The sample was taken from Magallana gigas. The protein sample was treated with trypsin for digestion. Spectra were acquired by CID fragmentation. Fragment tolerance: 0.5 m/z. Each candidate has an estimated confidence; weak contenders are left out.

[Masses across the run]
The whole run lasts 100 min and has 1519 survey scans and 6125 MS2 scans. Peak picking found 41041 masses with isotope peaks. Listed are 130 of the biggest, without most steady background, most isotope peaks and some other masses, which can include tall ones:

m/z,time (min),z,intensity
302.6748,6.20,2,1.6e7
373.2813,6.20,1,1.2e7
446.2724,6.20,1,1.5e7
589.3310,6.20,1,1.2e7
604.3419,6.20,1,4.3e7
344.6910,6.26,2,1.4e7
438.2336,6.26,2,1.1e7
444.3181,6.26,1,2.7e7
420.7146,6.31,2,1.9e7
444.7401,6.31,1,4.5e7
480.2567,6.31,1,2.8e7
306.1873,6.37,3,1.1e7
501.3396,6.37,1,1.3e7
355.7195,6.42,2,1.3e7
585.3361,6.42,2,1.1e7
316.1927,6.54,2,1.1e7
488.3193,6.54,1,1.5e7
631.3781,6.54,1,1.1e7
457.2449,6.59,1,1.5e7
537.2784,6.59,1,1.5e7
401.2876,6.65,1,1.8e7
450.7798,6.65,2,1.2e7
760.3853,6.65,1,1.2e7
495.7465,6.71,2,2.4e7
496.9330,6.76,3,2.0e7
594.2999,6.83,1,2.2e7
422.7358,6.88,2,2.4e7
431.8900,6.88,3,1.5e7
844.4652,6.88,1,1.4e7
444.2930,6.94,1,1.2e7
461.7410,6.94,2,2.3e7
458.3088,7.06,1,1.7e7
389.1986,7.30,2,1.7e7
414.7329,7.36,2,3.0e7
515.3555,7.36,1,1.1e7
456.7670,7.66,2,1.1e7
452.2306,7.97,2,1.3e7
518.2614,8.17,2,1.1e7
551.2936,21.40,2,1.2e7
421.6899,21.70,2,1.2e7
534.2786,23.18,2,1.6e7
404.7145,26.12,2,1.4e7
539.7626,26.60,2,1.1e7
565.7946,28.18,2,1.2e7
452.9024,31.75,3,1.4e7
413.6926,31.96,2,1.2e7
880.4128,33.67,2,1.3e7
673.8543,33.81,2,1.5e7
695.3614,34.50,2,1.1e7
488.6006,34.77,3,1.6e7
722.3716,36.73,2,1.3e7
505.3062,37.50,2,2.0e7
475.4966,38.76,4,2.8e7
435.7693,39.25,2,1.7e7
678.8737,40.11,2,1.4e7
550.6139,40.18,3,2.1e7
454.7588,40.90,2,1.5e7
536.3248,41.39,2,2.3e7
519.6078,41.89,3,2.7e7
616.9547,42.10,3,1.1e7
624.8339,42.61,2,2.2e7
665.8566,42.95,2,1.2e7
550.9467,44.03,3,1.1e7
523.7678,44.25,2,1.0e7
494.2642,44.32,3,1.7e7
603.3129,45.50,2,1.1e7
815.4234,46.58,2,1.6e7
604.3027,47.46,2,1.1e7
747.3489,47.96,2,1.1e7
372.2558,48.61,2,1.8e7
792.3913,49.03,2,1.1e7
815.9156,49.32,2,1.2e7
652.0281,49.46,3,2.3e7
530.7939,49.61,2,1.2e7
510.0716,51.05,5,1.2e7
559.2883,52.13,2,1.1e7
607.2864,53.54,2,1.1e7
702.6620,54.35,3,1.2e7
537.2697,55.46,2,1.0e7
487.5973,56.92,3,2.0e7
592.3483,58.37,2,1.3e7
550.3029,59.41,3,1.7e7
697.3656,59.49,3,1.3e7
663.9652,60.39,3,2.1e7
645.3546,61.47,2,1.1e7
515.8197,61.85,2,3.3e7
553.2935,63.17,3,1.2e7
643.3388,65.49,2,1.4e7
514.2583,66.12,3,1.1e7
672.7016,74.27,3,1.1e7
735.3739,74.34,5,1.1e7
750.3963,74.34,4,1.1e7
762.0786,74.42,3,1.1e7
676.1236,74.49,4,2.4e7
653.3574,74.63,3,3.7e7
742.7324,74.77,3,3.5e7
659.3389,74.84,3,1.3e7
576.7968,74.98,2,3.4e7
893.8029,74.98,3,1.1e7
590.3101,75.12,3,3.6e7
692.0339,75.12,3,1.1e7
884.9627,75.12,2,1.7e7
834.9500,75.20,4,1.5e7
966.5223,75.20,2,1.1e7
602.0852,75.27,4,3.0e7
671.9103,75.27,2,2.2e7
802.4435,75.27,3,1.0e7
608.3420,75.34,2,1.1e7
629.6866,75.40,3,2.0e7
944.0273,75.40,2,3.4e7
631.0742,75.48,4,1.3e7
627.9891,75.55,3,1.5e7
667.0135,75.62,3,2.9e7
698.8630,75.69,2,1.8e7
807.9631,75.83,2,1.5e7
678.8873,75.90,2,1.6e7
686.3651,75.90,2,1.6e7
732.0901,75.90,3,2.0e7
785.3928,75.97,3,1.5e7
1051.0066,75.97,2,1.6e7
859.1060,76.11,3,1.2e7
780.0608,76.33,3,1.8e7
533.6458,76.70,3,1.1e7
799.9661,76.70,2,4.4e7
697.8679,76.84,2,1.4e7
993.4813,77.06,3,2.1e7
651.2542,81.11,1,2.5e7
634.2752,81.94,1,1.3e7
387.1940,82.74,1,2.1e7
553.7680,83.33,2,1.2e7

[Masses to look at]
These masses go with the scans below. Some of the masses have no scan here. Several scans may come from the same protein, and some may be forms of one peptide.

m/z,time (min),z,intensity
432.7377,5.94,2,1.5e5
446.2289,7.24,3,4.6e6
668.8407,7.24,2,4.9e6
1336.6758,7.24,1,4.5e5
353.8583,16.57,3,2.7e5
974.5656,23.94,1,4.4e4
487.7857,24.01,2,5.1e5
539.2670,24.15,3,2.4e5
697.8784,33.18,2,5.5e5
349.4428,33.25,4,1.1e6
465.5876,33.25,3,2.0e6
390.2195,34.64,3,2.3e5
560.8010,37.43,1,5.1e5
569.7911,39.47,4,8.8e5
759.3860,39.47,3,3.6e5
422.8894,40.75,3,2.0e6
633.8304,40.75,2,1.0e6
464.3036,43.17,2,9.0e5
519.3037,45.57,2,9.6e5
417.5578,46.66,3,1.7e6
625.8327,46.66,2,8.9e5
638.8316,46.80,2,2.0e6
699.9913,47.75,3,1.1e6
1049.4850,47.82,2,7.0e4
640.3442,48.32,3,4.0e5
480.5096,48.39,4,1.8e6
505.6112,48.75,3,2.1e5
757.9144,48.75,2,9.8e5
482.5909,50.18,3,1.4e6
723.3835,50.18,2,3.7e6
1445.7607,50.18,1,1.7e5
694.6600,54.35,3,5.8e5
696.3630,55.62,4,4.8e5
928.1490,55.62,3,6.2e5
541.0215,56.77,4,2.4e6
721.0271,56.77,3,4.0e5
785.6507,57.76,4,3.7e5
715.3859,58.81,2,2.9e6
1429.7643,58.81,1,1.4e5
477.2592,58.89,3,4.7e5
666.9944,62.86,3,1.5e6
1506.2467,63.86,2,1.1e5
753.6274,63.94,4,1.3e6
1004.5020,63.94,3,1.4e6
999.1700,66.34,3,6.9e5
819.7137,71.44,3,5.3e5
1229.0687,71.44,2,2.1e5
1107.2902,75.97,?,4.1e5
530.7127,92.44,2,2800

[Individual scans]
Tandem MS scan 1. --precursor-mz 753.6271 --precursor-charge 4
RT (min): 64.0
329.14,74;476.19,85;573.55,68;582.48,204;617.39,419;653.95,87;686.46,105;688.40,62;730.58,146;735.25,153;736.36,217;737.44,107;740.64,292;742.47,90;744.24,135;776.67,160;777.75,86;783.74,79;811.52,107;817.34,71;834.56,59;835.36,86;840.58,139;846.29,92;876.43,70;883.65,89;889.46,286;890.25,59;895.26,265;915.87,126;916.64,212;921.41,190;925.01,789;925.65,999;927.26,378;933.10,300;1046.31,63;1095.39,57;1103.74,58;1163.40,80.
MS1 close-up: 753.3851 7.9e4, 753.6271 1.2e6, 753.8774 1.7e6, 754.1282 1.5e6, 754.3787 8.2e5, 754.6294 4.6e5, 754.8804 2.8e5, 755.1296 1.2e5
Possible sequences:
1. SQIFSTAADNQPTVTIQVFEGERPM(+15.99)TK (prob. 0.99)
Fragment matches:
329.14,74 (b3);476.19,85 (b4);573.55,68 (n/a);582.48,204 (b11++);617.39,419 (y16+++);653.95,87 (n/a);686.46,105 (n/a);688.40,62 (n/a);730.58,146 (n/a);735.25,153 (b7);736.36,217 (y19+++);737.44,107 (n/a);740.64,292 (n/a);742.47,90 (n/a);744.24,135 (n/a);776.67,160 (y13++);777.75,86 (n/a);783.74,79 (y21+++);811.52,107 (n/a);817.34,71 (n/a);834.56,59 (y7);835.36,86 (n/a);840.58,139 (n/a);846.29,92 (y23+++);876.43,70 (y15++);883.65,89 (n/a);889.46,286 (n/a);890.25,59 (n/a);895.26,265 (y24+++);915.87,126 (n/a);916.64,212 (n/a);921.41,190 (b9);925.01,789 (y16++);925.65,999 (n/a);927.26,378 (n/a);933.10,300 (y25+++);1046.31,63 (y18++);1095.39,57 (n/a);1103.74,58 (y19++);1163.40,80 (b11).

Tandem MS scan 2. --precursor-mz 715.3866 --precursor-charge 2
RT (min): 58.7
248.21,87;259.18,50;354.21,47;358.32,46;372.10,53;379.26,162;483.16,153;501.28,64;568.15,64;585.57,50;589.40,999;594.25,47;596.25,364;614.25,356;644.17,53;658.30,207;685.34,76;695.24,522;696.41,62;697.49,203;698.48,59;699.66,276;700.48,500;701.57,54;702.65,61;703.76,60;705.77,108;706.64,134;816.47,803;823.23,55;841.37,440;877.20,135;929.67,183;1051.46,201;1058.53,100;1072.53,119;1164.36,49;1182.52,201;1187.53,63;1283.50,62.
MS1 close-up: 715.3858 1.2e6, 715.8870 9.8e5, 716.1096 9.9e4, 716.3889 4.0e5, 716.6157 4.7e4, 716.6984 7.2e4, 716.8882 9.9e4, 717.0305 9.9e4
Possible sequences:
1. ELEEIVQPIMTK (prob. 0.99)
Fragment matches:
248.21,87 (y2);259.18,50 (n/a);354.21,47 (b3-H2O);358.32,46 (n/a);372.10,53 (b3);379.26,162 (y3);483.16,153 (b4-H2O);501.28,64 (b4);568.15,64 (n/a);585.57,50 (n/a);589.40,999 (y5);594.25,47 (y10++);596.25,364 (b5-H2O);614.25,356 (b5);644.17,53 (n/a);658.30,207 (n/a);685.34,76 (a6);695.24,522 (b6-H2O);696.41,62 (b6-H2O 13C);697.49,203 (n/a);698.48,59 (n/a);699.66,276 (n/a);700.48,500 (n/a);701.57,54 (n/a);702.65,61 (n/a);703.76,60 (n/a);705.77,108 (n/a);706.64,134 (parent-H2O++);816.47,803 (y7);823.23,55 (b7-H2O);841.37,440 (b7);877.20,135 (n/a);929.67,183 (y8);1051.46,201 (b9);1058.53,100 (y9);1072.53,119 (n/a);1164.36,49 (n/a);1182.52,201 (b10);1187.53,63 (y10);1283.50,62 (b11).

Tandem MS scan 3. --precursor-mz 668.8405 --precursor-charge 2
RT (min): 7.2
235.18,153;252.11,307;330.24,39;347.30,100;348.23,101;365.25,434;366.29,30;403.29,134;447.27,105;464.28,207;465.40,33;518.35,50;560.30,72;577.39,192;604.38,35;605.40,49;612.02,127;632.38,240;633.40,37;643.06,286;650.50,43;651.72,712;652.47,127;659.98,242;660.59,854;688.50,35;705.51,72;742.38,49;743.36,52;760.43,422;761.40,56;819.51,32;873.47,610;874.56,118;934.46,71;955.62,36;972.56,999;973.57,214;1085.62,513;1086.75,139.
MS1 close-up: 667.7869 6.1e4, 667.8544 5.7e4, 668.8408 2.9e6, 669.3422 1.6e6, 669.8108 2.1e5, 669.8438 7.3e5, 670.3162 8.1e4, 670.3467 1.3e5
Possible sequences:
1. NHIVIQNDNNR (prob. 0.99)
Fragment matches:
235.18,153 (b2-NH3);252.11,307 (b2);330.24,39 (n/a);347.30,100 (b3-H2O);348.23,101 (b3-NH3);365.25,434 (b3);366.29,30 (b3 13C);403.29,134 (y3);447.27,105 (b4-NH3);464.28,207 (b4);465.40,33 (b4 13C);518.35,50 (y4);560.30,72 (b5-NH3);577.39,192 (b5);604.38,35 (n/a);605.40,49 (n/a);612.02,127 (y10++);632.38,240 (y5);633.40,37 (y5 13C);643.06,286 (n/a);650.50,43 (n/a);651.72,712 (n/a);652.47,127 (n/a);659.98,242 (parent-H2O++);660.59,854 (n/a);688.50,35 (b6-NH3);705.51,72 (b6);742.38,49 (y6-H2O);743.36,52 (y6-NH3);760.43,422 (y6);761.40,56 (y6 13C);819.51,32 (b7);873.47,610 (y7);874.56,118 (y7 13C);934.46,71 (b8);955.62,36 (y8-NH3);972.56,999 (y8);973.57,214 (y8 13C);1085.62,513 (y9);1086.75,139 (y9 13C).

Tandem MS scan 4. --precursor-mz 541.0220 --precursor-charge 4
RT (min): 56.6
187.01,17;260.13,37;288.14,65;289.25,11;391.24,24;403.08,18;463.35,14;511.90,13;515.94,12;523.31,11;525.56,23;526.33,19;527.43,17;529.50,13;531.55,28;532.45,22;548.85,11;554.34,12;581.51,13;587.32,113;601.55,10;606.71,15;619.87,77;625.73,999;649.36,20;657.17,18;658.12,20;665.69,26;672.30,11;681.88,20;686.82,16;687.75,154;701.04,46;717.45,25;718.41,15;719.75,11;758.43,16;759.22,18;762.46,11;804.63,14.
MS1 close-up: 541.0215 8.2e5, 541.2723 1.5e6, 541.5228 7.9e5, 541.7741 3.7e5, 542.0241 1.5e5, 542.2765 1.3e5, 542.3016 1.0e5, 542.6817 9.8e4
Possible sequences:
1. TWDDKSVQKDIQYYPFK (prob. 0.99)
Fragment matches:
187.01,17 (n/a);260.13,37 (a2);288.14,65 (b2);289.25,11 (n/a);391.24,24 (y3);403.08,18 (n/a);463.35,14 (n/a);511.90,13 (n/a);515.94,12 (n/a);523.31,11 (n/a);525.56,23 (n/a);526.33,19 (n/a);527.43,17 (n/a);529.50,13 (n/a);531.55,28 (n/a);532.45,22 (n/a);548.85,11 (n/a);554.34,12 (n/a);581.51,13 (n/a);587.32,113 (y14+++);601.55,10 (n/a);606.71,15 (n/a);619.87,77 (n/a);625.73,999 (y15+++);649.36,20 (n/a);657.17,18 (n/a);658.12,20 (n/a);665.69,26 (y10++);672.30,11 (n/a);681.88,20 (n/a);686.82,16 (n/a);687.75,154 (y16+++);701.04,46 (n/a);717.45,25 (y5);718.41,15 (y5 13C);719.75,11 (n/a);758.43,16 (n/a);759.22,18 (n/a);762.46,11 (n/a);804.63,14 (n/a).

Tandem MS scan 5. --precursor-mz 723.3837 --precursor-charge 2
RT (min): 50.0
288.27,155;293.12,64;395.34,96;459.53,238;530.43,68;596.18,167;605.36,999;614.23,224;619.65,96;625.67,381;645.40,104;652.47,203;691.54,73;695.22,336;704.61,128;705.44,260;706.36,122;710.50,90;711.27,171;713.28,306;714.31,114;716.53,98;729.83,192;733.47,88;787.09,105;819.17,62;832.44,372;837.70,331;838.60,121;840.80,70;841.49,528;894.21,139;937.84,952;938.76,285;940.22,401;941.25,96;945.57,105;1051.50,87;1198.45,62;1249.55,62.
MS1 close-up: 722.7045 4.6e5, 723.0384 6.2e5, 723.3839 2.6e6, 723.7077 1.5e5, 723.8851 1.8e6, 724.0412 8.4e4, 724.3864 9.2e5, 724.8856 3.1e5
Relative to scan 2, the neutral mass is about 15.99 Da heavier. Shared peaks include scan 2's b5, b7 and b9. Moved by the same mass: scan 2's b10 to 1198.45, y3 to 395.34, y5 to 605.36, y7 to 832.44, y8 to 945.57.
Possible sequences:
1. ELEEIVQPIM(+15.99)TK (prob. 0.99)
Fragment matches:
288.27,155 (n/a);293.12,64 (n/a);395.34,96 (y3);459.53,238 (n/a);530.43,68 (n/a);596.18,167 (b5-H2O);605.36,999 (y5);614.23,224 (b5);619.65,96 (n/a);625.67,381 (n/a);645.40,104 (n/a);652.47,203 (n/a);691.54,73 (n/a);695.22,336 (n/a);704.61,128 (n/a);705.44,260 (n/a);706.36,122 (n/a);710.50,90 (n/a);711.27,171 (n/a);713.28,306 (b6);714.31,114 (n/a);716.53,98 (n/a);729.83,192 (n/a);733.47,88 (y6);787.09,105 (n/a);819.17,62 (n/a);832.44,372 (y7);837.70,331 (n/a);838.60,121 (n/a);840.80,70 (n/a);841.49,528 (b7);894.21,139 (n/a);937.84,952 (n/a);938.76,285 (n/a);940.22,401 (n/a);941.25,96 (n/a);945.57,105 (y8);1051.50,87 (b9);1198.45,62 (b10);1249.55,62 (n/a).

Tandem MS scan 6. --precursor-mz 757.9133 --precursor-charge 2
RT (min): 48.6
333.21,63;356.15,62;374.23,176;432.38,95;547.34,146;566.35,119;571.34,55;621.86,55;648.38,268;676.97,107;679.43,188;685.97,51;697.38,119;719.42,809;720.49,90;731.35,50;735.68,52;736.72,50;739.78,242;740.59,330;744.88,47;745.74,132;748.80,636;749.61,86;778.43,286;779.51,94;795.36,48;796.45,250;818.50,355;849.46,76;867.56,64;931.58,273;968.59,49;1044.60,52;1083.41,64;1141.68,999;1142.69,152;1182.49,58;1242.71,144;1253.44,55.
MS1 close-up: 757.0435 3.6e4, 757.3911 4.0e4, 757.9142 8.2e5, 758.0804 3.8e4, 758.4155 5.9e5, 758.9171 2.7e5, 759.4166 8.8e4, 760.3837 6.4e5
Possible sequences:
1. SGQTPILVATDVASR (prob. 0.99)
Fragment matches:
333.21,63 (y3);356.15,62 (b4-H2O);374.23,176 (b4);432.38,95 (y4);547.34,146 (y5);566.35,119 (b6-H2O);571.34,55 (y11++);621.86,55 (y12++);648.38,268 (y6);676.97,107 (y13-H2O++);679.43,188 (b7-H2O);685.97,51 (y13++);697.38,119 (b7);719.42,809 (y7);720.49,90 (y7 13C);731.35,50 (n/a);735.68,52 (n/a);736.72,50 (n/a);739.78,242 (n/a);740.59,330 (n/a);744.88,47 (n/a);745.74,132 (n/a);748.80,636 (parent-H2O++);749.61,86 (n/a);778.43,286 (b8-H2O);779.51,94 (n/a);795.36,48 (n/a);796.45,250 (b8);818.50,355 (y8);849.46,76 (b9-H2O);867.56,64 (b9);931.58,273 (y9);968.59,49 (b10);1044.60,52 (y10);1083.41,64 (n/a);1141.68,999 (y11);1142.69,152 (y11 13C);1182.49,58 (n/a);1242.71,144 (y12);1253.44,55 (n/a).

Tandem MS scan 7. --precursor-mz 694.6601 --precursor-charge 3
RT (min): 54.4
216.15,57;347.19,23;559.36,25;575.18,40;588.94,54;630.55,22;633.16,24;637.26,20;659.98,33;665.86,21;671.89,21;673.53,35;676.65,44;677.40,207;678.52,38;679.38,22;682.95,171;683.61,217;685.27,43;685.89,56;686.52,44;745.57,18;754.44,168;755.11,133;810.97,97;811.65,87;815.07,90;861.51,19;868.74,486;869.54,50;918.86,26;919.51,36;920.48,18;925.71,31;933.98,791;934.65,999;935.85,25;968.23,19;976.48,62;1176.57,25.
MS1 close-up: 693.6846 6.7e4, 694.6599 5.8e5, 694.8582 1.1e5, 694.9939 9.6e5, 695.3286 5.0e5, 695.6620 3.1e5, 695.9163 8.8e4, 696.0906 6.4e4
Possible sequences:
1. SQMDIDQFYNEHQVTVK (prob. 0.99)
Fragment matches:
216.15,57 (b2);347.19,23 (n/a);559.36,25 (y9++);575.18,40 (b5);588.94,54 (n/a);630.55,22 (n/a);633.16,24 (y10++);637.26,20 (n/a);659.98,33 (n/a);665.86,21 (y16+++);671.89,21 (n/a);673.53,35 (n/a);676.65,44 (n/a);677.40,207 (b11-H2O++);678.52,38 (n/a);679.38,22 (n/a);682.95,171 (n/a);683.61,217 (n/a);685.27,43 (n/a);685.89,56 (n/a);686.52,44 (b11++);745.57,18 (n/a);754.44,168 (y12++);755.11,133 (b12++);810.97,97 (y13++);811.65,87 (n/a);815.07,90 (n/a);861.51,19 (n/a);868.74,486 (y14++ or b14++);869.54,50 (n/a);918.86,26 (b15++);919.51,36 (n/a);920.48,18 (n/a);925.71,31 (n/a);933.98,791 (y15++);934.65,999 (n/a);935.85,25 (n/a);968.23,19 (n/a);976.48,62 (n/a);1176.57,25 (n/a).

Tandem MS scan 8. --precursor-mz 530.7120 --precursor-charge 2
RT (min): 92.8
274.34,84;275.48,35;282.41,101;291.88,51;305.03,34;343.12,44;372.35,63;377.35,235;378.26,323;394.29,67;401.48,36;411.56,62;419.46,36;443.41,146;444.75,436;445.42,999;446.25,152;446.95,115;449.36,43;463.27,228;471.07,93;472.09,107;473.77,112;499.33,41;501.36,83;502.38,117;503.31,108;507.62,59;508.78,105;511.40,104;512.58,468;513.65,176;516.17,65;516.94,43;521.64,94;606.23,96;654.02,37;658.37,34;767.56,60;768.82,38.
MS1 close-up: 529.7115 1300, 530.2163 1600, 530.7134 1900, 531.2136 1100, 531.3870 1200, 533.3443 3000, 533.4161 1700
Possible sequences: not identified

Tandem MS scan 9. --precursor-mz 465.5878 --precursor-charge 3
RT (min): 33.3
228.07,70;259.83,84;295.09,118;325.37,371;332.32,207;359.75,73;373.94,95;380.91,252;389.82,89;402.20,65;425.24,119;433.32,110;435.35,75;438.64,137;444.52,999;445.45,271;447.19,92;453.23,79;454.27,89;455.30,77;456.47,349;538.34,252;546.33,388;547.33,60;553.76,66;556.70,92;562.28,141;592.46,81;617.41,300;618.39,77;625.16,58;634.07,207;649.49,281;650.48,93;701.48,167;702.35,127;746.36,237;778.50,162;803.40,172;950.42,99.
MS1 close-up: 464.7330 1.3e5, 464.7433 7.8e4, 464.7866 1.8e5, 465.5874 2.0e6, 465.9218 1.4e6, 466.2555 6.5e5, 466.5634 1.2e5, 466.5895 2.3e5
Possible sequences:
1. M(+15.99)REIAEGFLGKK (prob. 0.99)
Fragment matches:
228.07,70 (n/a);259.83,84 (n/a);295.09,118 (n/a);325.37,371 (y6++);332.32,207 (y3);359.75,73 (n/a);373.94,95 (b6++);380.91,252 (y7-H2O++);389.82,89 (y7++);402.20,65 (b7++);425.24,119 (y8++);433.32,110 (b3);435.35,75 (n/a);438.64,137 (n/a);444.52,999 (n/a);445.45,271 (n/a);447.19,92 (n/a);453.23,79 (n/a);454.27,89 (n/a);455.30,77 (n/a);456.47,349 (n/a);538.34,252 (n/a);546.33,388 (b4 or y10++);547.33,60 (n/a);553.76,66 (n/a);556.70,92 (n/a);562.28,141 (n/a);592.46,81 (y5);617.41,300 (b5);618.39,77 (b5 13C);625.16,58 (b11++);634.07,207 (n/a);649.49,281 (y6);650.48,93 (y6 13C);701.48,167 (n/a);702.35,127 (n/a);746.36,237 (b6);778.50,162 (y7);803.40,172 (b7);950.42,99 (b8).

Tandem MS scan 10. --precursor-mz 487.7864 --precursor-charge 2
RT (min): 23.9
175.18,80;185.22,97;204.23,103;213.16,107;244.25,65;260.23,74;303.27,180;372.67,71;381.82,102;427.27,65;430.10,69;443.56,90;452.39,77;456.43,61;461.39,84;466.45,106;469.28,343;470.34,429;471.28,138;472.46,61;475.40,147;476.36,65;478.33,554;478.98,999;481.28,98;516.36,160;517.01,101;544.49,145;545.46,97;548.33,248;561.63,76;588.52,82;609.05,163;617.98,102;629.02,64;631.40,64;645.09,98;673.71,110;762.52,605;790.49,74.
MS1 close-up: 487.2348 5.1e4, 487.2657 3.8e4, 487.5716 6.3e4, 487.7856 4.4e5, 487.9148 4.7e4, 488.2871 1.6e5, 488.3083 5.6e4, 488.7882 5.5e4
Possible sequences:
1. LVTLSQSAR (prob. 0.95)
Fragment matches:
175.18,80 (y1);185.22,97 (a2);204.23,103 (n/a);213.16,107 (b2);244.25,65 (n/a);260.23,74 (n/a);303.27,180 (n/a);372.67,71 (n/a);381.82,102 (y7++);427.27,65 (b4);430.10,69 (n/a);443.56,90 (n/a);452.39,77 (n/a);456.43,61 (n/a);461.39,84 (y4);466.45,106 (n/a);469.28,343 (n/a);470.34,429 (n/a);471.28,138 (n/a);472.46,61 (n/a);475.40,147 (n/a);476.36,65 (n/a);478.33,554 (n/a);478.98,999 (parent-H2O++);481.28,98 (n/a);516.36,160 (n/a);517.01,101 (n/a);544.49,145 (n/a);545.46,97 (n/a);548.33,248 (y5);561.63,76 (n/a);588.52,82 (n/a);609.05,163 (n/a);617.98,102 (n/a);629.02,64 (n/a);631.40,64 (n/a);645.09,98 (n/a);673.71,110 (n/a);762.52,605 (y7);790.49,74 (n/a).

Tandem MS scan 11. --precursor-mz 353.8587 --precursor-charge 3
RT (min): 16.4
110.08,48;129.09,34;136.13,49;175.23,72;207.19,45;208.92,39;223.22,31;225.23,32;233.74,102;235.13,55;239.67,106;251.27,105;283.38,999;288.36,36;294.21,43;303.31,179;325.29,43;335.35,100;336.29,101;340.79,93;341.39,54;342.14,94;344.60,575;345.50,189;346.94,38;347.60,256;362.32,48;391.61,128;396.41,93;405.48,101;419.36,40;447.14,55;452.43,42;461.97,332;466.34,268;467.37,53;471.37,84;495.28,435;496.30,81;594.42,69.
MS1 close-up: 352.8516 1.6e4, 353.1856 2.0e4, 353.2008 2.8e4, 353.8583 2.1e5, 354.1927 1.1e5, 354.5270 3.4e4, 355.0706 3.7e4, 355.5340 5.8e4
Possible sequences:
1. HLEDVYKR (prob. 0.50)
2. HIEDVYKR (prob. 0.50)
Fragment matches for the first candidate:
110.08,48 (n/a);129.09,34 (n/a);136.13,49 (imm Y);175.23,72 (y1);207.19,45 (n/a);208.92,39 (n/a);223.22,31 (a2);225.23,32 (n/a);233.74,102 (y3++);235.13,55 (n/a);239.67,106 (n/a);251.27,105 (b2);283.38,999 (y4++);288.36,36 (n/a);294.21,43 (n/a);303.31,179 (y2);325.29,43 (n/a);335.35,100 (n/a);336.29,101 (n/a);340.79,93 (y5++);341.39,54 (n/a);342.14,94 (n/a);344.60,575 (n/a);345.50,189 (n/a);346.94,38 (n/a);347.60,256 (n/a);362.32,48 (b3-H2O);391.61,128 (n/a);396.41,93 (y6-H2O++);405.48,101 (y6++);419.36,40 (n/a);447.14,55 (n/a);452.43,42 (n/a);461.97,332 (y7++);466.34,268 (y3);467.37,53 (y3 13C);471.37,84 (n/a);495.28,435 (b4);496.30,81 (b4 13C);594.42,69 (b5).

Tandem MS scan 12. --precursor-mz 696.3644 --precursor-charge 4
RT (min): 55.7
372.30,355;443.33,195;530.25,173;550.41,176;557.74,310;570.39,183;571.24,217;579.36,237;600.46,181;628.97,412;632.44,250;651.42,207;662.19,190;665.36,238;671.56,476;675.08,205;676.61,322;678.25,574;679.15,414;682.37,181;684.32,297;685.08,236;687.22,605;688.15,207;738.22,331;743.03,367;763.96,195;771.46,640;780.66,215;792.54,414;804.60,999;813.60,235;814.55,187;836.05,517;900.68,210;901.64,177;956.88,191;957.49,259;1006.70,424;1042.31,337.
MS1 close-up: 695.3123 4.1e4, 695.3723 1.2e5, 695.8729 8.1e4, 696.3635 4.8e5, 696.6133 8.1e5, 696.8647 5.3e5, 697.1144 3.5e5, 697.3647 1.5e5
Possible sequences:
1. GLATDNKEQTVVVEVSQNVAEQAPAGK (prob. 0.99)
Fragment matches:
372.30,355 (y4);443.33,195 (y5);530.25,173 (n/a);550.41,176 (n/a);557.74,310 (n/a);570.39,183 (n/a);571.24,217 (y6);579.36,237 (b11++);600.46,181 (y12++);628.97,412 (b12++);632.44,250 (n/a);651.42,207 (n/a);662.19,190 (n/a);665.36,238 (n/a);671.56,476 (n/a);675.08,205 (n/a);676.61,322 (n/a);678.25,574 (b13++);679.15,414 (n/a);682.37,181 (b7-H2O or y7-H2O);684.32,297 (n/a);685.08,236 (n/a);687.22,605 (n/a);688.15,207 (n/a);738.22,331 (n/a);743.03,367 (b14++);763.96,195 (y15++);771.46,640 (y8);780.66,215 (n/a);792.54,414 (b15++);804.60,999 (n/a);813.60,235 (y16++);814.55,187 (n/a);836.05,517 (b16++);900.68,210 (n/a);901.64,177 (n/a);956.88,191 (b18++);957.49,259 (b9);1006.70,424 (b19++);1042.31,337 (y20++ or b20++).

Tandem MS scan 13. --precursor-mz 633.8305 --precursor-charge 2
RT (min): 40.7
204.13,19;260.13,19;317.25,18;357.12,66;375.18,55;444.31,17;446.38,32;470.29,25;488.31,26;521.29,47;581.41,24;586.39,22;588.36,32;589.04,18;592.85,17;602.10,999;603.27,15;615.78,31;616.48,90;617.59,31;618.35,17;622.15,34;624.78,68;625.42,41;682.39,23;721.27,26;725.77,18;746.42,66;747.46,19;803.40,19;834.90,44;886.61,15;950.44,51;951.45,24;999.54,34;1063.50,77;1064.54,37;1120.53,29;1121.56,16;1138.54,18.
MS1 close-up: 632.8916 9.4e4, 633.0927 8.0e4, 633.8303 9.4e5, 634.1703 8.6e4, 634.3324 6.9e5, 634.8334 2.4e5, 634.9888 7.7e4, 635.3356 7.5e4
Compared with scan 9, the neutral mass is about 128.10 Da lighter. Shared peaks include scan 9's b6, b7 and b8. Shifted by that mass: scan 9's y3 to 204.13 (y2 here), y6 to 521.29 (y5 here).
Possible sequences:
1. M(+15.99)REIAEGFLGK (prob. 0.99)
Fragment matches:
204.13,19 (y2);260.13,19 (n/a);317.25,18 (y3);357.12,66 (n/a);375.18,55 (n/a);444.31,17 (n/a);446.38,32 (y4-H2O);470.29,25 (n/a);488.31,26 (n/a);521.29,47 (y5);581.41,24 (n/a);586.39,22 (n/a);588.36,32 (n/a);589.04,18 (n/a);592.85,17 (n/a);602.10,999 (n/a);603.27,15 (n/a);615.78,31 (n/a);616.48,90 (n/a);617.59,31 (n/a);618.35,17 (n/a);622.15,34 (n/a);624.78,68 (parent-H2O++);625.42,41 (n/a);682.39,23 (n/a);721.27,26 (y7);725.77,18 (n/a);746.42,66 (b6);747.46,19 (b6 13C);803.40,19 (b7);834.90,44 (n/a);886.61,15 (n/a);950.44,51 (b8);951.45,24 (b8 13C);999.54,34 (n/a);1063.50,77 (b9);1064.54,37 (b9 13C);1120.53,29 (b10);1121.56,16 (b10 13C);1138.54,18 (n/a).

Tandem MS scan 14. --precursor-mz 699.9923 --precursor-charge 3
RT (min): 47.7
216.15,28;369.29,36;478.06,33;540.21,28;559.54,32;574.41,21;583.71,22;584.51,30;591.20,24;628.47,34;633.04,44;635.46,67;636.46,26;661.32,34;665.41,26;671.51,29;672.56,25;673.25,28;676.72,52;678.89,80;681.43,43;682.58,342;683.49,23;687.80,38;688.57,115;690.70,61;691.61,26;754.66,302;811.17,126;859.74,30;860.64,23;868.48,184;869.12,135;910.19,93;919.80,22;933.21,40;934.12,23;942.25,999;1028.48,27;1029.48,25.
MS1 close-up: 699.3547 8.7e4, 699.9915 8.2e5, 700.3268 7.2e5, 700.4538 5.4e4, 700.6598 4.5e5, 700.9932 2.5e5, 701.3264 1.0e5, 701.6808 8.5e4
Compared with scan 7, this peptide measures about 16.00 Da heavier. Shared peaks include that scan's b2, y9++, y10++, y12++ and y13++. Shifted by that mass, divided by the ion's charge: that scan's b5 to 591.20, y15++ to 942.25.
Possible sequences:
1. SQM(+15.99)DIDQFYNEHQVTVK (prob. 0.90)
Fragment matches:
216.15,28 (b2);369.29,36 (n/a);478.06,33 (n/a);540.21,28 (n/a);559.54,32 (y9++);574.41,21 (y5);583.71,22 (n/a);584.51,30 (n/a);591.20,24 (b5);628.47,34 (n/a);633.04,44 (y10++);635.46,67 (n/a);636.46,26 (n/a);661.32,34 (n/a);665.41,26 (n/a);671.51,29 (n/a);672.56,25 (n/a);673.25,28 (n/a);676.72,52 (n/a);678.89,80 (n/a);681.43,43 (n/a);682.58,342 (n/a);683.49,23 (n/a);687.80,38 (n/a);688.57,115 (n/a);690.70,61 (n/a);691.61,26 (n/a);754.66,302 (y12++);811.17,126 (y13++);859.74,30 (n/a);860.64,23 (n/a);868.48,184 (y14++);869.12,135 (n/a);910.19,93 (n/a);919.80,22 (n/a);933.21,40 (n/a);934.12,23 (n/a);942.25,999 (y15++);1028.48,27 (n/a);1029.48,25 (n/a).

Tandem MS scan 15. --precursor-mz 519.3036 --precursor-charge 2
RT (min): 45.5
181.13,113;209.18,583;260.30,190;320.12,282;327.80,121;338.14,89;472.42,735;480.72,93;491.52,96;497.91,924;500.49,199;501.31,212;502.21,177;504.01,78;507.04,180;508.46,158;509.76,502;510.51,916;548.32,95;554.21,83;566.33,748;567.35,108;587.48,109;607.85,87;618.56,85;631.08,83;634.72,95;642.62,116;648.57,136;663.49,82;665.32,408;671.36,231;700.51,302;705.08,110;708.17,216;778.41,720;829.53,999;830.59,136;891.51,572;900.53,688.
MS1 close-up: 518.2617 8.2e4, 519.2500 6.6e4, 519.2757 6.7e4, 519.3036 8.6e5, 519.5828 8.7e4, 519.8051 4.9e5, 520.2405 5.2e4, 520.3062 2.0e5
Possible sequences:
1. HAELDVLLK (prob. 0.99)
Fragment matches:
181.13,113 (a2);209.18,583 (b2);260.30,190 (y2);320.12,282 (b3-H2O);327.80,121 (n/a);338.14,89 (b3);472.42,735 (y4);480.72,93 (n/a);491.52,96 (n/a);497.91,924 (n/a);500.49,199 (n/a);501.31,212 (n/a);502.21,177 (n/a);504.01,78 (n/a);507.04,180 (n/a);508.46,158 (n/a);509.76,502 (n/a);510.51,916 (parent-H2O++);548.32,95 (b5-H2O);554.21,83 (n/a);566.33,748 (b5);567.35,108 (b5 13C);587.48,109 (y5);607.85,87 (n/a);618.56,85 (n/a);631.08,83 (n/a);634.72,95 (n/a);642.62,116 (n/a);648.57,136 (n/a);663.49,82 (n/a);665.32,408 (b6);671.36,231 (n/a);700.51,302 (y6);705.08,110 (n/a);708.17,216 (n/a);778.41,720 (b7);829.53,999 (y7);830.59,136 (y7 13C);891.51,572 (b8);900.53,688 (y8).

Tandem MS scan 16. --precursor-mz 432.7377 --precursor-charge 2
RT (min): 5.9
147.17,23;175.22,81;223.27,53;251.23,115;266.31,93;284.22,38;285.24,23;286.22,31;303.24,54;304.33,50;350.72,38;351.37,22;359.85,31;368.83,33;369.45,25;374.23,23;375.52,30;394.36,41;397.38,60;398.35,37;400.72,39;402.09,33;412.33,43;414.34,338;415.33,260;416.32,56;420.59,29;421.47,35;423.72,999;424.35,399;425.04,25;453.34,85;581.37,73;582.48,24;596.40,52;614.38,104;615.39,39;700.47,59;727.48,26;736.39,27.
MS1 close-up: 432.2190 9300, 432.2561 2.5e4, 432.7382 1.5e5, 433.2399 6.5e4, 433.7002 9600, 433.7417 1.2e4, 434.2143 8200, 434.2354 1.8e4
Possible sequences:
1. HISDKHK (prob. 0.75)
2. another sequence or form (prob. 0.25)
Fragment matches:
147.17,23 (y1);175.22,81 (n/a);223.27,53 (a2);251.23,115 (b2);266.31,93 (y2-H2O);284.22,38 (y2);285.24,23 (n/a);286.22,31 (n/a);303.24,54 (n/a);304.33,50 (n/a);350.72,38 (n/a);351.37,22 (n/a);359.85,31 (n/a);368.83,33 (n/a);369.45,25 (n/a);374.23,23 (n/a);375.52,30 (n/a);394.36,41 (y3-H2O);397.38,60 (n/a);398.35,37 (n/a);400.72,39 (n/a);402.09,33 (n/a);412.33,43 (y3);414.34,338 (n/a);415.33,260 (n/a);416.32,56 (n/a);420.59,29 (n/a);421.47,35 (n/a);423.72,999 (parent-H2O++);424.35,399 (n/a);425.04,25 (n/a);453.34,85 (b4);581.37,73 (b5);582.48,24 (b5 13C);596.40,52 (y5-H2O);614.38,104 (y5);615.39,39 (y5 13C);700.47,59 (b6-H2O);727.48,26 (y6);736.39,27 (n/a).

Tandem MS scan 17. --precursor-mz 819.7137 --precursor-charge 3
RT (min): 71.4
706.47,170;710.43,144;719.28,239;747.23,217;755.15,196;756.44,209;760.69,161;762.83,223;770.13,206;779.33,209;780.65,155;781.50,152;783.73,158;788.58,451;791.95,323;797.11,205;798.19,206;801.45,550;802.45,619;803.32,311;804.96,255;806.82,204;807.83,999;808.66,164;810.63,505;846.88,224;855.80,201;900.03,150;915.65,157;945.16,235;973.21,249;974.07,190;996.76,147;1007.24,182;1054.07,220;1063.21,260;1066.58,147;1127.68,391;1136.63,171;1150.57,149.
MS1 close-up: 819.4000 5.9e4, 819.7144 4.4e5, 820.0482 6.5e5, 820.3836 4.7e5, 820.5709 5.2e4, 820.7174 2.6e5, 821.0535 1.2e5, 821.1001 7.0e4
Possible sequences:
1. NAFDWITATGETPSYQTGPSDAK (prob. 0.90)
Fragment matches:
706.47,170 (n/a);710.43,144 (n/a);719.28,239 (y14++ or a6);747.23,217 (b6);755.15,196 (n/a);756.44,209 (n/a);760.69,161 (n/a);762.83,223 (n/a);770.13,206 (y15++);779.33,209 (n/a);780.65,155 (n/a);781.50,152 (n/a);783.73,158 (n/a);788.58,451 (n/a);791.95,323 (n/a);797.11,205 (n/a);798.19,206 (n/a);801.45,550 (n/a);802.45,619 (n/a);803.32,311 (n/a);804.96,255 (n/a);806.82,204 (n/a);807.83,999 (n/a);808.66,164 (n/a);810.63,505 (n/a);846.88,224 (n/a);855.80,201 (y17++);900.03,150 (n/a);915.65,157 (n/a);945.16,235 (n/a);973.21,249 (n/a);974.07,190 (n/a);996.76,147 (n/a);1007.24,182 (n/a);1054.07,220 (n/a);1063.21,260 (y20++ or b20++);1066.58,147 (n/a);1127.68,391 (n/a);1136.63,171 (y21++);1150.57,149 (y11).

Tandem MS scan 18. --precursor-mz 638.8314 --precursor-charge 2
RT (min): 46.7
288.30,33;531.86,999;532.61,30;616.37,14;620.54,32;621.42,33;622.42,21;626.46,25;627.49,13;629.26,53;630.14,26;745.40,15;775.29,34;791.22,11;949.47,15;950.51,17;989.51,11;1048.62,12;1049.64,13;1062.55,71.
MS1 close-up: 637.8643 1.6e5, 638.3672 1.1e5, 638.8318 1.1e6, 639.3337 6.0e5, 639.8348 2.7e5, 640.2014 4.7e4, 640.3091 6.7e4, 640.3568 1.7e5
Possible sequences:
1. TLPGYENVDLR (prob. 0.99)
Fragment matches:
288.30,33 (y2);531.86,999 (y9++);532.61,30 (n/a);616.37,14 (n/a);620.54,32 (n/a);621.42,33 (n/a);622.42,21 (n/a);626.46,25 (n/a);627.49,13 (n/a);629.26,53 (n/a);630.14,26 (n/a);745.40,15 (n/a);775.29,34 (b7);791.22,11 (n/a);949.47,15 (n/a);950.51,17 (n/a);989.51,11 (b9);1048.62,12 (n/a);1049.64,13 (n/a);1062.55,71 (y9).

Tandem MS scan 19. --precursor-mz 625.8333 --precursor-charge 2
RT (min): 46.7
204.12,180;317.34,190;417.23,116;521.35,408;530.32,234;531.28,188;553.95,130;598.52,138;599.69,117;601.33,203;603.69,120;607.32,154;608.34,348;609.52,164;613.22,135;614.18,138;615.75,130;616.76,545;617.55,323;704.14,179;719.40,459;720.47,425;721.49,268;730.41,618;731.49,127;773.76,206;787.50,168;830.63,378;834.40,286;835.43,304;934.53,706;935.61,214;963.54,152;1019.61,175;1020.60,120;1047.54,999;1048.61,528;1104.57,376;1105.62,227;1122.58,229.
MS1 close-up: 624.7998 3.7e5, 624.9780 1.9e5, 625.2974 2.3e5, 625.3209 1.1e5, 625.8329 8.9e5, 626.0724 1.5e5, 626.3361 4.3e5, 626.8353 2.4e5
Against scan 13, this peptide measures about 15.99 Da lighter. Shared peaks include that scan's y2, y3 and y5. Shifted by that mass: that scan's b6 to 730.41, b7 to 787.50, b8 to 934.53, b9 to 1047.54, b10 to 1104.57.
Possible sequences:
1. MREIAEGFLGK (prob. 0.99)
Fragment matches:
204.12,180 (y2);317.34,190 (y3);417.23,116 (b3);521.35,408 (y5);530.32,234 (b4);531.28,188 (n/a);553.95,130 (n/a);598.52,138 (n/a);599.69,117 (n/a);601.33,203 (b5);603.69,120 (n/a);607.32,154 (n/a);608.34,348 (n/a);609.52,164 (n/a);613.22,135 (n/a);614.18,138 (n/a);615.75,130 (n/a);616.76,545 (parent-H2O++);617.55,323 (n/a);704.14,179 (n/a);719.40,459 (n/a);720.47,425 (n/a);721.49,268 (n/a);730.41,618 (b6);731.49,127 (b6 13C);773.76,206 (n/a);787.50,168 (b7);830.63,378 (n/a);834.40,286 (y8);835.43,304 (n/a);934.53,706 (b8);935.61,214 (b8 13C);963.54,152 (y9);1019.61,175 (a9);1020.60,120 (n/a);1047.54,999 (b9);1048.61,528 (b9 13C);1104.57,376 (b10);1105.62,227 (b10 13C);1122.58,229 (n/a).

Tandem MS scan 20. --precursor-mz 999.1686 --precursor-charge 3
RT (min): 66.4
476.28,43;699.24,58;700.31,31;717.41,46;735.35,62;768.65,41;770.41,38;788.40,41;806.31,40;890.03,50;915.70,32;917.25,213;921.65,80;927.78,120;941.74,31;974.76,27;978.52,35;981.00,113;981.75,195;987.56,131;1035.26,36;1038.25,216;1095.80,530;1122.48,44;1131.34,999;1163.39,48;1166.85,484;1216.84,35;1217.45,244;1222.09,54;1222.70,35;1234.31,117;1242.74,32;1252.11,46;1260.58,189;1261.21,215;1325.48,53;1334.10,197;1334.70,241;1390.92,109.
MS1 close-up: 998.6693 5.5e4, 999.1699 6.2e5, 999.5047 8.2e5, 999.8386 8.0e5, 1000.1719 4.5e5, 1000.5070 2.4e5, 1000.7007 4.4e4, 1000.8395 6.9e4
Compared with scan 1, the neutral mass is about 16.00 Da lighter. Shared peaks include that scan's b7 and b11. Moved by the same mass, divided by the ion's charge: scan 1's y13++ to 768.65, y16++ to 917.25, y18++ to 1038.25, y19++ to 1095.80, y24+++ to 890.03.
Possible sequences:
1. SQIFSTAADNQPTVTIQVFEGERPMTK (prob. 0.99)
Fragment matches:
476.28,43 (n/a);699.24,58 (n/a);700.31,31 (n/a);717.41,46 (b7-H2O);735.35,62 (b7);768.65,41 (y13++);770.41,38 (n/a);788.40,41 (b8-H2O);806.31,40 (b8);890.03,50 (y24+++);915.70,32 (n/a);917.25,213 (y16++);921.65,80 (n/a);927.78,120 (y25+++);941.74,31 (n/a);974.76,27 (n/a);978.52,35 (n/a);981.00,113 (y17++);981.75,195 (n/a);987.56,131 (n/a);1035.26,36 (n/a);1038.25,216 (y18++);1095.80,530 (y19++);1122.48,44 (n/a);1131.34,999 (y20++);1163.39,48 (b11);1166.85,484 (y21++);1216.84,35 (n/a);1217.45,244 (y22++);1222.09,54 (n/a);1222.70,35 (n/a);1234.31,117 (n/a);1242.74,32 (n/a);1252.11,46 (n/a);1260.58,189 (n/a);1261.21,215 (n/a);1325.48,53 (n/a);1334.10,197 (y24++);1334.70,241 (n/a);1390.92,109 (y25++).

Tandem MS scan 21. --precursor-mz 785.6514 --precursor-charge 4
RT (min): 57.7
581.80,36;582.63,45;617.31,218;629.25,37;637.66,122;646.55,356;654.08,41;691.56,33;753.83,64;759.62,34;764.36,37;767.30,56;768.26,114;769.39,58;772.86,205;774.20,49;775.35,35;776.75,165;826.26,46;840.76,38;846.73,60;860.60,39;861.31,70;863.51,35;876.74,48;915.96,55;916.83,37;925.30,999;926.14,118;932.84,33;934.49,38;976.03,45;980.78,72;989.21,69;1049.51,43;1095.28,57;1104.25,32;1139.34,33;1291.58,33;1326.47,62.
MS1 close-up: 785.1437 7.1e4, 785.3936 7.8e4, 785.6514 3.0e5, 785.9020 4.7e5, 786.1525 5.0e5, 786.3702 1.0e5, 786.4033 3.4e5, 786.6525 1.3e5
Against scan 1, this peptide measures about 128.10 Da heavier. Recurring here: scan 1's y13++, y15++, y16++ and y16+++. Moved by the same mass, divided by the ion's charge: scan 1's b7 to 863.51 (b8 here), b9 to 1049.51 (b10 here), b11 to 1291.58 (b12 here), b11++ to 646.55 (b12++ here).
Possible sequences:
1. KSQIFSTAADNQPTVTIQVFEGERPM(+15.99)TK (prob. 0.90)
Fragment matches:
581.80,36 (n/a);582.63,45 (n/a);617.31,218 (y16+++);629.25,37 (n/a);637.66,122 (n/a);646.55,356 (b12++);654.08,41 (n/a);691.56,33 (b6);753.83,64 (n/a);759.62,34 (n/a);764.36,37 (n/a);767.30,56 (n/a);768.26,114 (n/a);769.39,58 (n/a);772.86,205 (n/a);774.20,49 (n/a);775.35,35 (n/a);776.75,165 (y13++);826.26,46 (n/a);840.76,38 (n/a);846.73,60 (n/a);860.60,39 (n/a);861.31,70 (n/a);863.51,35 (b8);876.74,48 (y15++);915.96,55 (n/a);916.83,37 (n/a);925.30,999 (y16++);926.14,118 (n/a);932.84,33 (n/a);934.49,38 (b9);976.03,45 (n/a);980.78,72 (n/a);989.21,69 (y17++);1049.51,43 (b10);1095.28,57 (n/a);1104.25,32 (n/a);1139.34,33 (y20++);1291.58,33 (b12);1326.47,62 (n/a).

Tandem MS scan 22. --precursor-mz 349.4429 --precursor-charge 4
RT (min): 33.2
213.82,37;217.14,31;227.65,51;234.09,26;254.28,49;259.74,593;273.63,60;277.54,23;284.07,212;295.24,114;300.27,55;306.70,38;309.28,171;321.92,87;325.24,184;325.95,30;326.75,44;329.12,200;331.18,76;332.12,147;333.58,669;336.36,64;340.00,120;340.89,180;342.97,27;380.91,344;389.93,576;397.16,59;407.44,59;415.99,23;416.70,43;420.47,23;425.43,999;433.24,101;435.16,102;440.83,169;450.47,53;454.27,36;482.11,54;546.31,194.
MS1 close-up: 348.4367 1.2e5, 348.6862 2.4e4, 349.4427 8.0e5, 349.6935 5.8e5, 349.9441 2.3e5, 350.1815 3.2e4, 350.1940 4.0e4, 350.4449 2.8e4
Same neutral mass as scan 9, in a different charge state and at about the same time. Shared peaks include scan 9's b3, y3, y6++, y7++ and y8++.
Possible sequences:
1. M(+15.99)REIAEGFLGKK (prob. 0.99)
Fragment matches:
213.82,37 (n/a);217.14,31 (n/a);227.65,51 (n/a);234.09,26 (n/a);254.28,49 (n/a);259.74,593 (n/a);273.63,60 (n/a);277.54,23 (n/a);284.07,212 (y8+++);295.24,114 (n/a);300.27,55 (n/a);306.70,38 (n/a);309.28,171 (b5++);321.92,87 (y9+++);325.24,184 (y6++);325.95,30 (n/a);326.75,44 (n/a);329.12,200 (n/a);331.18,76 (n/a);332.12,147 (y3);333.58,669 (n/a);336.36,64 (n/a);340.00,120 (n/a);340.89,180 (n/a);342.97,27 (n/a);380.91,344 (n/a);389.93,576 (y7++);397.16,59 (n/a);407.44,59 (n/a);415.99,23 (n/a);416.70,43 (n/a);420.47,23 (n/a);425.43,999 (y8++);433.24,101 (b3);435.16,102 (n/a);440.83,169 (n/a);450.47,53 (n/a);454.27,36 (n/a);482.11,54 (n/a);546.31,194 (b4 or y10++).

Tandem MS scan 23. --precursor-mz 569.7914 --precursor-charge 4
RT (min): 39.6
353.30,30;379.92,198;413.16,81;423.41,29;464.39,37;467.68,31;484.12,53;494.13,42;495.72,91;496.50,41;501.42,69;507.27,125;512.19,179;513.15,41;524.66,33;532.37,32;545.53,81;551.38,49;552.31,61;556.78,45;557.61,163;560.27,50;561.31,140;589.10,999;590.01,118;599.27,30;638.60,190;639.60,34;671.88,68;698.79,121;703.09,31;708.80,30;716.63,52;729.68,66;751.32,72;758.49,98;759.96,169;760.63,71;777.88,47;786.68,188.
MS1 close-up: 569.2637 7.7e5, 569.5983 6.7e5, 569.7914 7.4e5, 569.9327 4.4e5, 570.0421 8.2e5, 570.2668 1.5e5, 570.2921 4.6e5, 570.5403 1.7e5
Possible sequences:
1. NHIVIQNDNNRLSPEDIER (prob. 0.99)
Fragment matches:
353.30,30 (n/a);379.92,198 (y6++);413.16,81 (n/a);423.41,29 (n/a);464.39,37 (b4);467.68,31 (n/a);484.12,53 (n/a);494.13,42 (n/a);495.72,91 (n/a);496.50,41 (n/a);501.42,69 (n/a);507.27,125 (b13+++);512.19,179 (n/a);513.15,41 (n/a);524.66,33 (n/a);532.37,32 (y4);545.53,81 (n/a);551.38,49 (n/a);552.31,61 (n/a);556.78,45 (n/a);557.61,163 (y9++);560.27,50 (n/a);561.31,140 (n/a);589.10,999 (n/a);590.01,118 (n/a);599.27,30 (n/a);638.60,190 (n/a);639.60,34 (n/a);671.88,68 (y11++);698.79,121 (n/a);703.09,31 (n/a);708.80,30 (n/a);716.63,52 (n/a);729.68,66 (n/a);751.32,72 (n/a);758.49,98 (y6);759.96,169 (b13++);760.63,71 (n/a);777.88,47 (n/a);786.68,188 (y13++).

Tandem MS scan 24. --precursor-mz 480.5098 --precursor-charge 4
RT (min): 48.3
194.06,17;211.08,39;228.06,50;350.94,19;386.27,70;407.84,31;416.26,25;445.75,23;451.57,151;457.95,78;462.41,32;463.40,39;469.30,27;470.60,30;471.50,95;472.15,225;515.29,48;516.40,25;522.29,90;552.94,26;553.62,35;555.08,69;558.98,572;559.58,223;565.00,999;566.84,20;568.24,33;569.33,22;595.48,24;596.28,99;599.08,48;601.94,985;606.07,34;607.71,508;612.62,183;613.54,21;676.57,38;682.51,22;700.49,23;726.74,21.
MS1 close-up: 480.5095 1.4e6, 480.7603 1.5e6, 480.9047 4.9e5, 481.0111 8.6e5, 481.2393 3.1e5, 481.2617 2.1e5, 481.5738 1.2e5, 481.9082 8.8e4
Possible sequences:
1. VQQLVKDFFNGKEPNR (prob. 0.99)
Fragment matches:
194.06,17 (n/a);211.08,39 (b2-NH3);228.06,50 (b2);350.94,19 (n/a);386.27,70 (y3);407.84,31 (n/a);416.26,25 (n/a);445.75,23 (n/a);451.57,151 (y11+++);457.95,78 (n/a);462.41,32 (n/a);463.40,39 (n/a);469.30,27 (b4);470.60,30 (n/a);471.50,95 (n/a);472.15,225 (y8-H2O++);515.29,48 (y4);516.40,25 (n/a);522.29,90 (y13+++);552.94,26 (n/a);553.62,35 (n/a);555.08,69 (n/a);558.98,572 (n/a);559.58,223 (n/a);565.00,999 (y14+++);566.84,20 (n/a);568.24,33 (b5);569.33,22 (n/a);595.48,24 (n/a);596.28,99 (n/a);599.08,48 (n/a);601.94,985 (n/a);606.07,34 (n/a);607.71,508 (y15+++);612.62,183 (y10++);613.54,21 (n/a);676.57,38 (y11++);682.51,22 (n/a);700.49,23 (y6);726.74,21 (n/a).

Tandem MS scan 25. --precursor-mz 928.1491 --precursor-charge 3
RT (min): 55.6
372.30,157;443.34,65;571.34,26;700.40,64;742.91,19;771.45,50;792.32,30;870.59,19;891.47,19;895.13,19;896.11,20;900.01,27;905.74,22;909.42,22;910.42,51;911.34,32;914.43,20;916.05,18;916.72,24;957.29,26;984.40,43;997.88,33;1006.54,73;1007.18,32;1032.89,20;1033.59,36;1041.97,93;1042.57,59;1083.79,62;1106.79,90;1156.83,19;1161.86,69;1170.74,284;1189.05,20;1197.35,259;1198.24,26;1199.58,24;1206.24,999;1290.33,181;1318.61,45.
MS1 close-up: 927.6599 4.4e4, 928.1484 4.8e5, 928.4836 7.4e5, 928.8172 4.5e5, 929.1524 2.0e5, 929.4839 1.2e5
Same neutral mass as scan 12, in a different charge state and at about the same time. Recurring here: that scan's b15++, b18++, b19++, y4, y5, y6 and y8.
Possible sequences:
1. GLATDNKEQTVVVEVSQNVAEQAPAGK (prob. 0.99)
Fragment matches:
372.30,157 (y4);443.34,65 (y5);571.34,26 (y6);700.40,64 (n/a);742.91,19 (n/a);771.45,50 (y8);792.32,30 (b15++);870.59,19 (n/a);891.47,19 (n/a);895.13,19 (n/a);896.11,20 (n/a);900.01,27 (b17++);905.74,22 (n/a);909.42,22 (n/a);910.42,51 (n/a);911.34,32 (n/a);914.43,20 (n/a);916.05,18 (n/a);916.72,24 (n/a);957.29,26 (b18++);984.40,43 (y10);997.88,33 (n/a);1006.54,73 (b19++);1007.18,32 (n/a);1032.89,20 (n/a);1033.59,36 (n/a);1041.97,93 (y20++ or b20++);1042.57,59 (n/a);1083.79,62 (n/a);1106.79,90 (b21++);1156.83,19 (n/a);1161.86,69 (n/a);1170.74,284 (b22++);1189.05,20 (n/a);1197.35,259 (b23-H2O++);1198.24,26 (n/a);1199.58,24 (y12);1206.24,999 (b23++);1290.33,181 (b25++);1318.61,45 (b26++).

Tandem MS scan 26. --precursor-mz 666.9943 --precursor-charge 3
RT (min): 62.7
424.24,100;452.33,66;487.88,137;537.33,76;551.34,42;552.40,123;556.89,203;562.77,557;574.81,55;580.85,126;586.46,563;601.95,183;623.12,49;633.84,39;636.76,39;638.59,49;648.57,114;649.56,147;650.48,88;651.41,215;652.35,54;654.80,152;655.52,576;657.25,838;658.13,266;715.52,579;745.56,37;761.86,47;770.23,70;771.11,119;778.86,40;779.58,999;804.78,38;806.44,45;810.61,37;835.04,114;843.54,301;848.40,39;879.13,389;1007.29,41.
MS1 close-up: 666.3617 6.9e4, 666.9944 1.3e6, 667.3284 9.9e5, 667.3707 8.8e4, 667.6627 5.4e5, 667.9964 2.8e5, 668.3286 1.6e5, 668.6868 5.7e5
Possible sequences:
1. ELAQQVQEVANDFGHASR (prob. 0.90)
Fragment matches:
424.24,100 (b4-H2O);452.33,66 (n/a);487.88,137 (y9++);537.33,76 (y10++);551.34,42 (n/a);552.40,123 (b5-H2O);556.89,203 (n/a);562.77,557 (y15+++);574.81,55 (n/a);580.85,126 (n/a);586.46,563 (y16+++);601.95,183 (y11++);623.12,49 (n/a);633.84,39 (n/a);636.76,39 (n/a);638.59,49 (n/a);648.57,114 (n/a);649.56,147 (n/a);650.48,88 (n/a);651.41,215 (b6-H2O);652.35,54 (n/a);654.80,152 (n/a);655.52,576 (n/a);657.25,838 (n/a);658.13,266 (n/a);715.52,579 (y13++);745.56,37 (n/a);761.86,47 (n/a);770.23,70 (n/a);771.11,119 (n/a);778.86,40 (n/a);779.58,999 (y14++);804.78,38 (n/a);806.44,45 (n/a);810.61,37 (n/a);835.04,114 (n/a);843.54,301 (y15++);848.40,39 (n/a);879.13,389 (y16++);1007.29,41 (n/a).

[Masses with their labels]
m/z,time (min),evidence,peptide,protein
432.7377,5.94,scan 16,HISDKHK (uncertain),"glutamine--fructose-6-phosphate transaminase (isomerizing) (A0A8W8MY99), if the peptide is right"
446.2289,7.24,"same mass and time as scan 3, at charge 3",NHIVIQNDNNR,GRP78
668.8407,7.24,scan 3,NHIVIQNDNNR,GRP78
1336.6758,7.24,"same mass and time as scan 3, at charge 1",NHIVIQNDNNR,GRP78
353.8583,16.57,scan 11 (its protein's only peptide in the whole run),HLEDVYKR (I or L uncertain),DZIP3-like HEPN domain-containing protein (A0A8W8JZL9) (rests on one peptide)
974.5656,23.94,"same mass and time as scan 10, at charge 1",LVTLSQSAR,RNA helicase (K1QT21)
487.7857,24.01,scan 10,LVTLSQSAR,RNA helicase (K1QT21)
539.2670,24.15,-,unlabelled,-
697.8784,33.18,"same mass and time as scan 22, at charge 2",M(+15.99)REIAEGFLGKK,GRP78
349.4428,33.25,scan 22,M(+15.99)REIAEGFLGKK,GRP78
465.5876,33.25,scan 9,M(+15.99)REIAEGFLGKK,GRP78
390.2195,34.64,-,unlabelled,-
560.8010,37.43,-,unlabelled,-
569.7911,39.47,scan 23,NHIVIQNDNNRLSPEDIER,GRP78
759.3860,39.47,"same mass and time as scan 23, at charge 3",NHIVIQNDNNRLSPEDIER,GRP78
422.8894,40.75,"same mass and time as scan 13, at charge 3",M(+15.99)REIAEGFLGK,GRP78
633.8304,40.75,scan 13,M(+15.99)REIAEGFLGK,GRP78
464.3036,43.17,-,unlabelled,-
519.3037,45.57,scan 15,HAELDVLLK,Uncharacterized protein (A0A8W8NFL0)
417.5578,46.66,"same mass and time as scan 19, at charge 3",MREIAEGFLGK,GRP78
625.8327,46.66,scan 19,MREIAEGFLGK,GRP78
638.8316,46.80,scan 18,TLPGYENVDLR,BPL/LPL catalytic domain-containing protein (A0A8W8IR56)
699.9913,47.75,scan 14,SQM(+15.99)DIDQFYNEHQVTVK,RNA helicase (K1QT21)
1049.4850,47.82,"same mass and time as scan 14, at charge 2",SQM(+15.99)DIDQFYNEHQVTVK,RNA helicase (K1QT21)
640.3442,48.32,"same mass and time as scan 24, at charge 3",VQQLVKDFFNGKEPNR,GRP78
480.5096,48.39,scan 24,VQQLVKDFFNGKEPNR,GRP78
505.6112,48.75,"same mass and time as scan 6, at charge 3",SGQTPILVATDVASR,RNA helicase (K1QT21)
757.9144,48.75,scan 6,SGQTPILVATDVASR,RNA helicase (K1QT21)
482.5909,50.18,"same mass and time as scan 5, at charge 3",ELEEIVQPIM(+15.99)TK,GRP78
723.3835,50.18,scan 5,ELEEIVQPIM(+15.99)TK,GRP78
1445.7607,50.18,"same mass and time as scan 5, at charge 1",ELEEIVQPIM(+15.99)TK,GRP78
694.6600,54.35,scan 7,SQMDIDQFYNEHQVTVK,RNA helicase (K1QT21)
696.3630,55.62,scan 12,GLATDNKEQTVVVEVSQNVAEQAPAGK,BPL/LPL catalytic domain-containing protein (A0A8W8IR56)
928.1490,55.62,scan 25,GLATDNKEQTVVVEVSQNVAEQAPAGK,BPL/LPL catalytic domain-containing protein (A0A8W8IR56)
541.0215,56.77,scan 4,TWDDKSVQKDIQYYPFK,GRP78
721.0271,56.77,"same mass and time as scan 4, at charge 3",TWDDKSVQKDIQYYPFK,GRP78
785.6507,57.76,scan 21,KSQIFSTAADNQPTVTIQVFEGERPM(+15.99)TK,GRP78
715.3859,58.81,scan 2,ELEEIVQPIMTK,GRP78
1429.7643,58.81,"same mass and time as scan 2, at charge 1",ELEEIVQPIMTK,GRP78
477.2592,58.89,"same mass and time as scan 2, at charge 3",ELEEIVQPIMTK,GRP78
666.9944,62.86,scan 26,ELAQQVQEVANDFGHASR,RNA helicase (K1QT21)
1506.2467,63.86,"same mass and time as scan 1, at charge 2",SQIFSTAADNQPTVTIQVFEGERPM(+15.99)TK,GRP78
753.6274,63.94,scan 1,SQIFSTAADNQPTVTIQVFEGERPM(+15.99)TK,GRP78
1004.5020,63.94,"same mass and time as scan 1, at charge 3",SQIFSTAADNQPTVTIQVFEGERPM(+15.99)TK,GRP78
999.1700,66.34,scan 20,SQIFSTAADNQPTVTIQVFEGERPMTK,GRP78
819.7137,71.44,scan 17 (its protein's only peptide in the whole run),NAFDWITATGETPSYQTGPSDAK,Metalloendopeptidase (A0A8W8NQB1) (rests on one peptide)
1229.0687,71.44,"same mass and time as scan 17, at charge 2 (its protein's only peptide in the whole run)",NAFDWITATGETPSYQTGPSDAK,Metalloendopeptidase (A0A8W8NQB1) (rests on one peptide)
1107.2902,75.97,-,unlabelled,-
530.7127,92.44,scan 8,unlabelled,-

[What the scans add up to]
- Scans 1, 2, 3, 4, 5, 9, 13, 19, 20, 21, 22, 23 and 24: 9 peptides of Endoplasmic reticulum chaperone BIP (GRP78, Q75W49, Magallana gigas). These scans cover residues 108-124, 158-169, 376-391, 452-479, 527-545 and 627-638 of its 661 residues.
- Scans 6, 7, 10, 14 and 26: 4 peptides of RNA helicase (CGI_10014473, K1QT21, Magallana gigas). These scans cover residues 102-118, 211-228, 422-436 and 504-512 of its 677 residues.
- Scans 12, 18 and 25: 2 peptides of BPL/LPL catalytic domain-containing protein (A0A8W8IR56, Magallana gigas). These scans cover residues 436-462 and 687-697 of its 859 residues.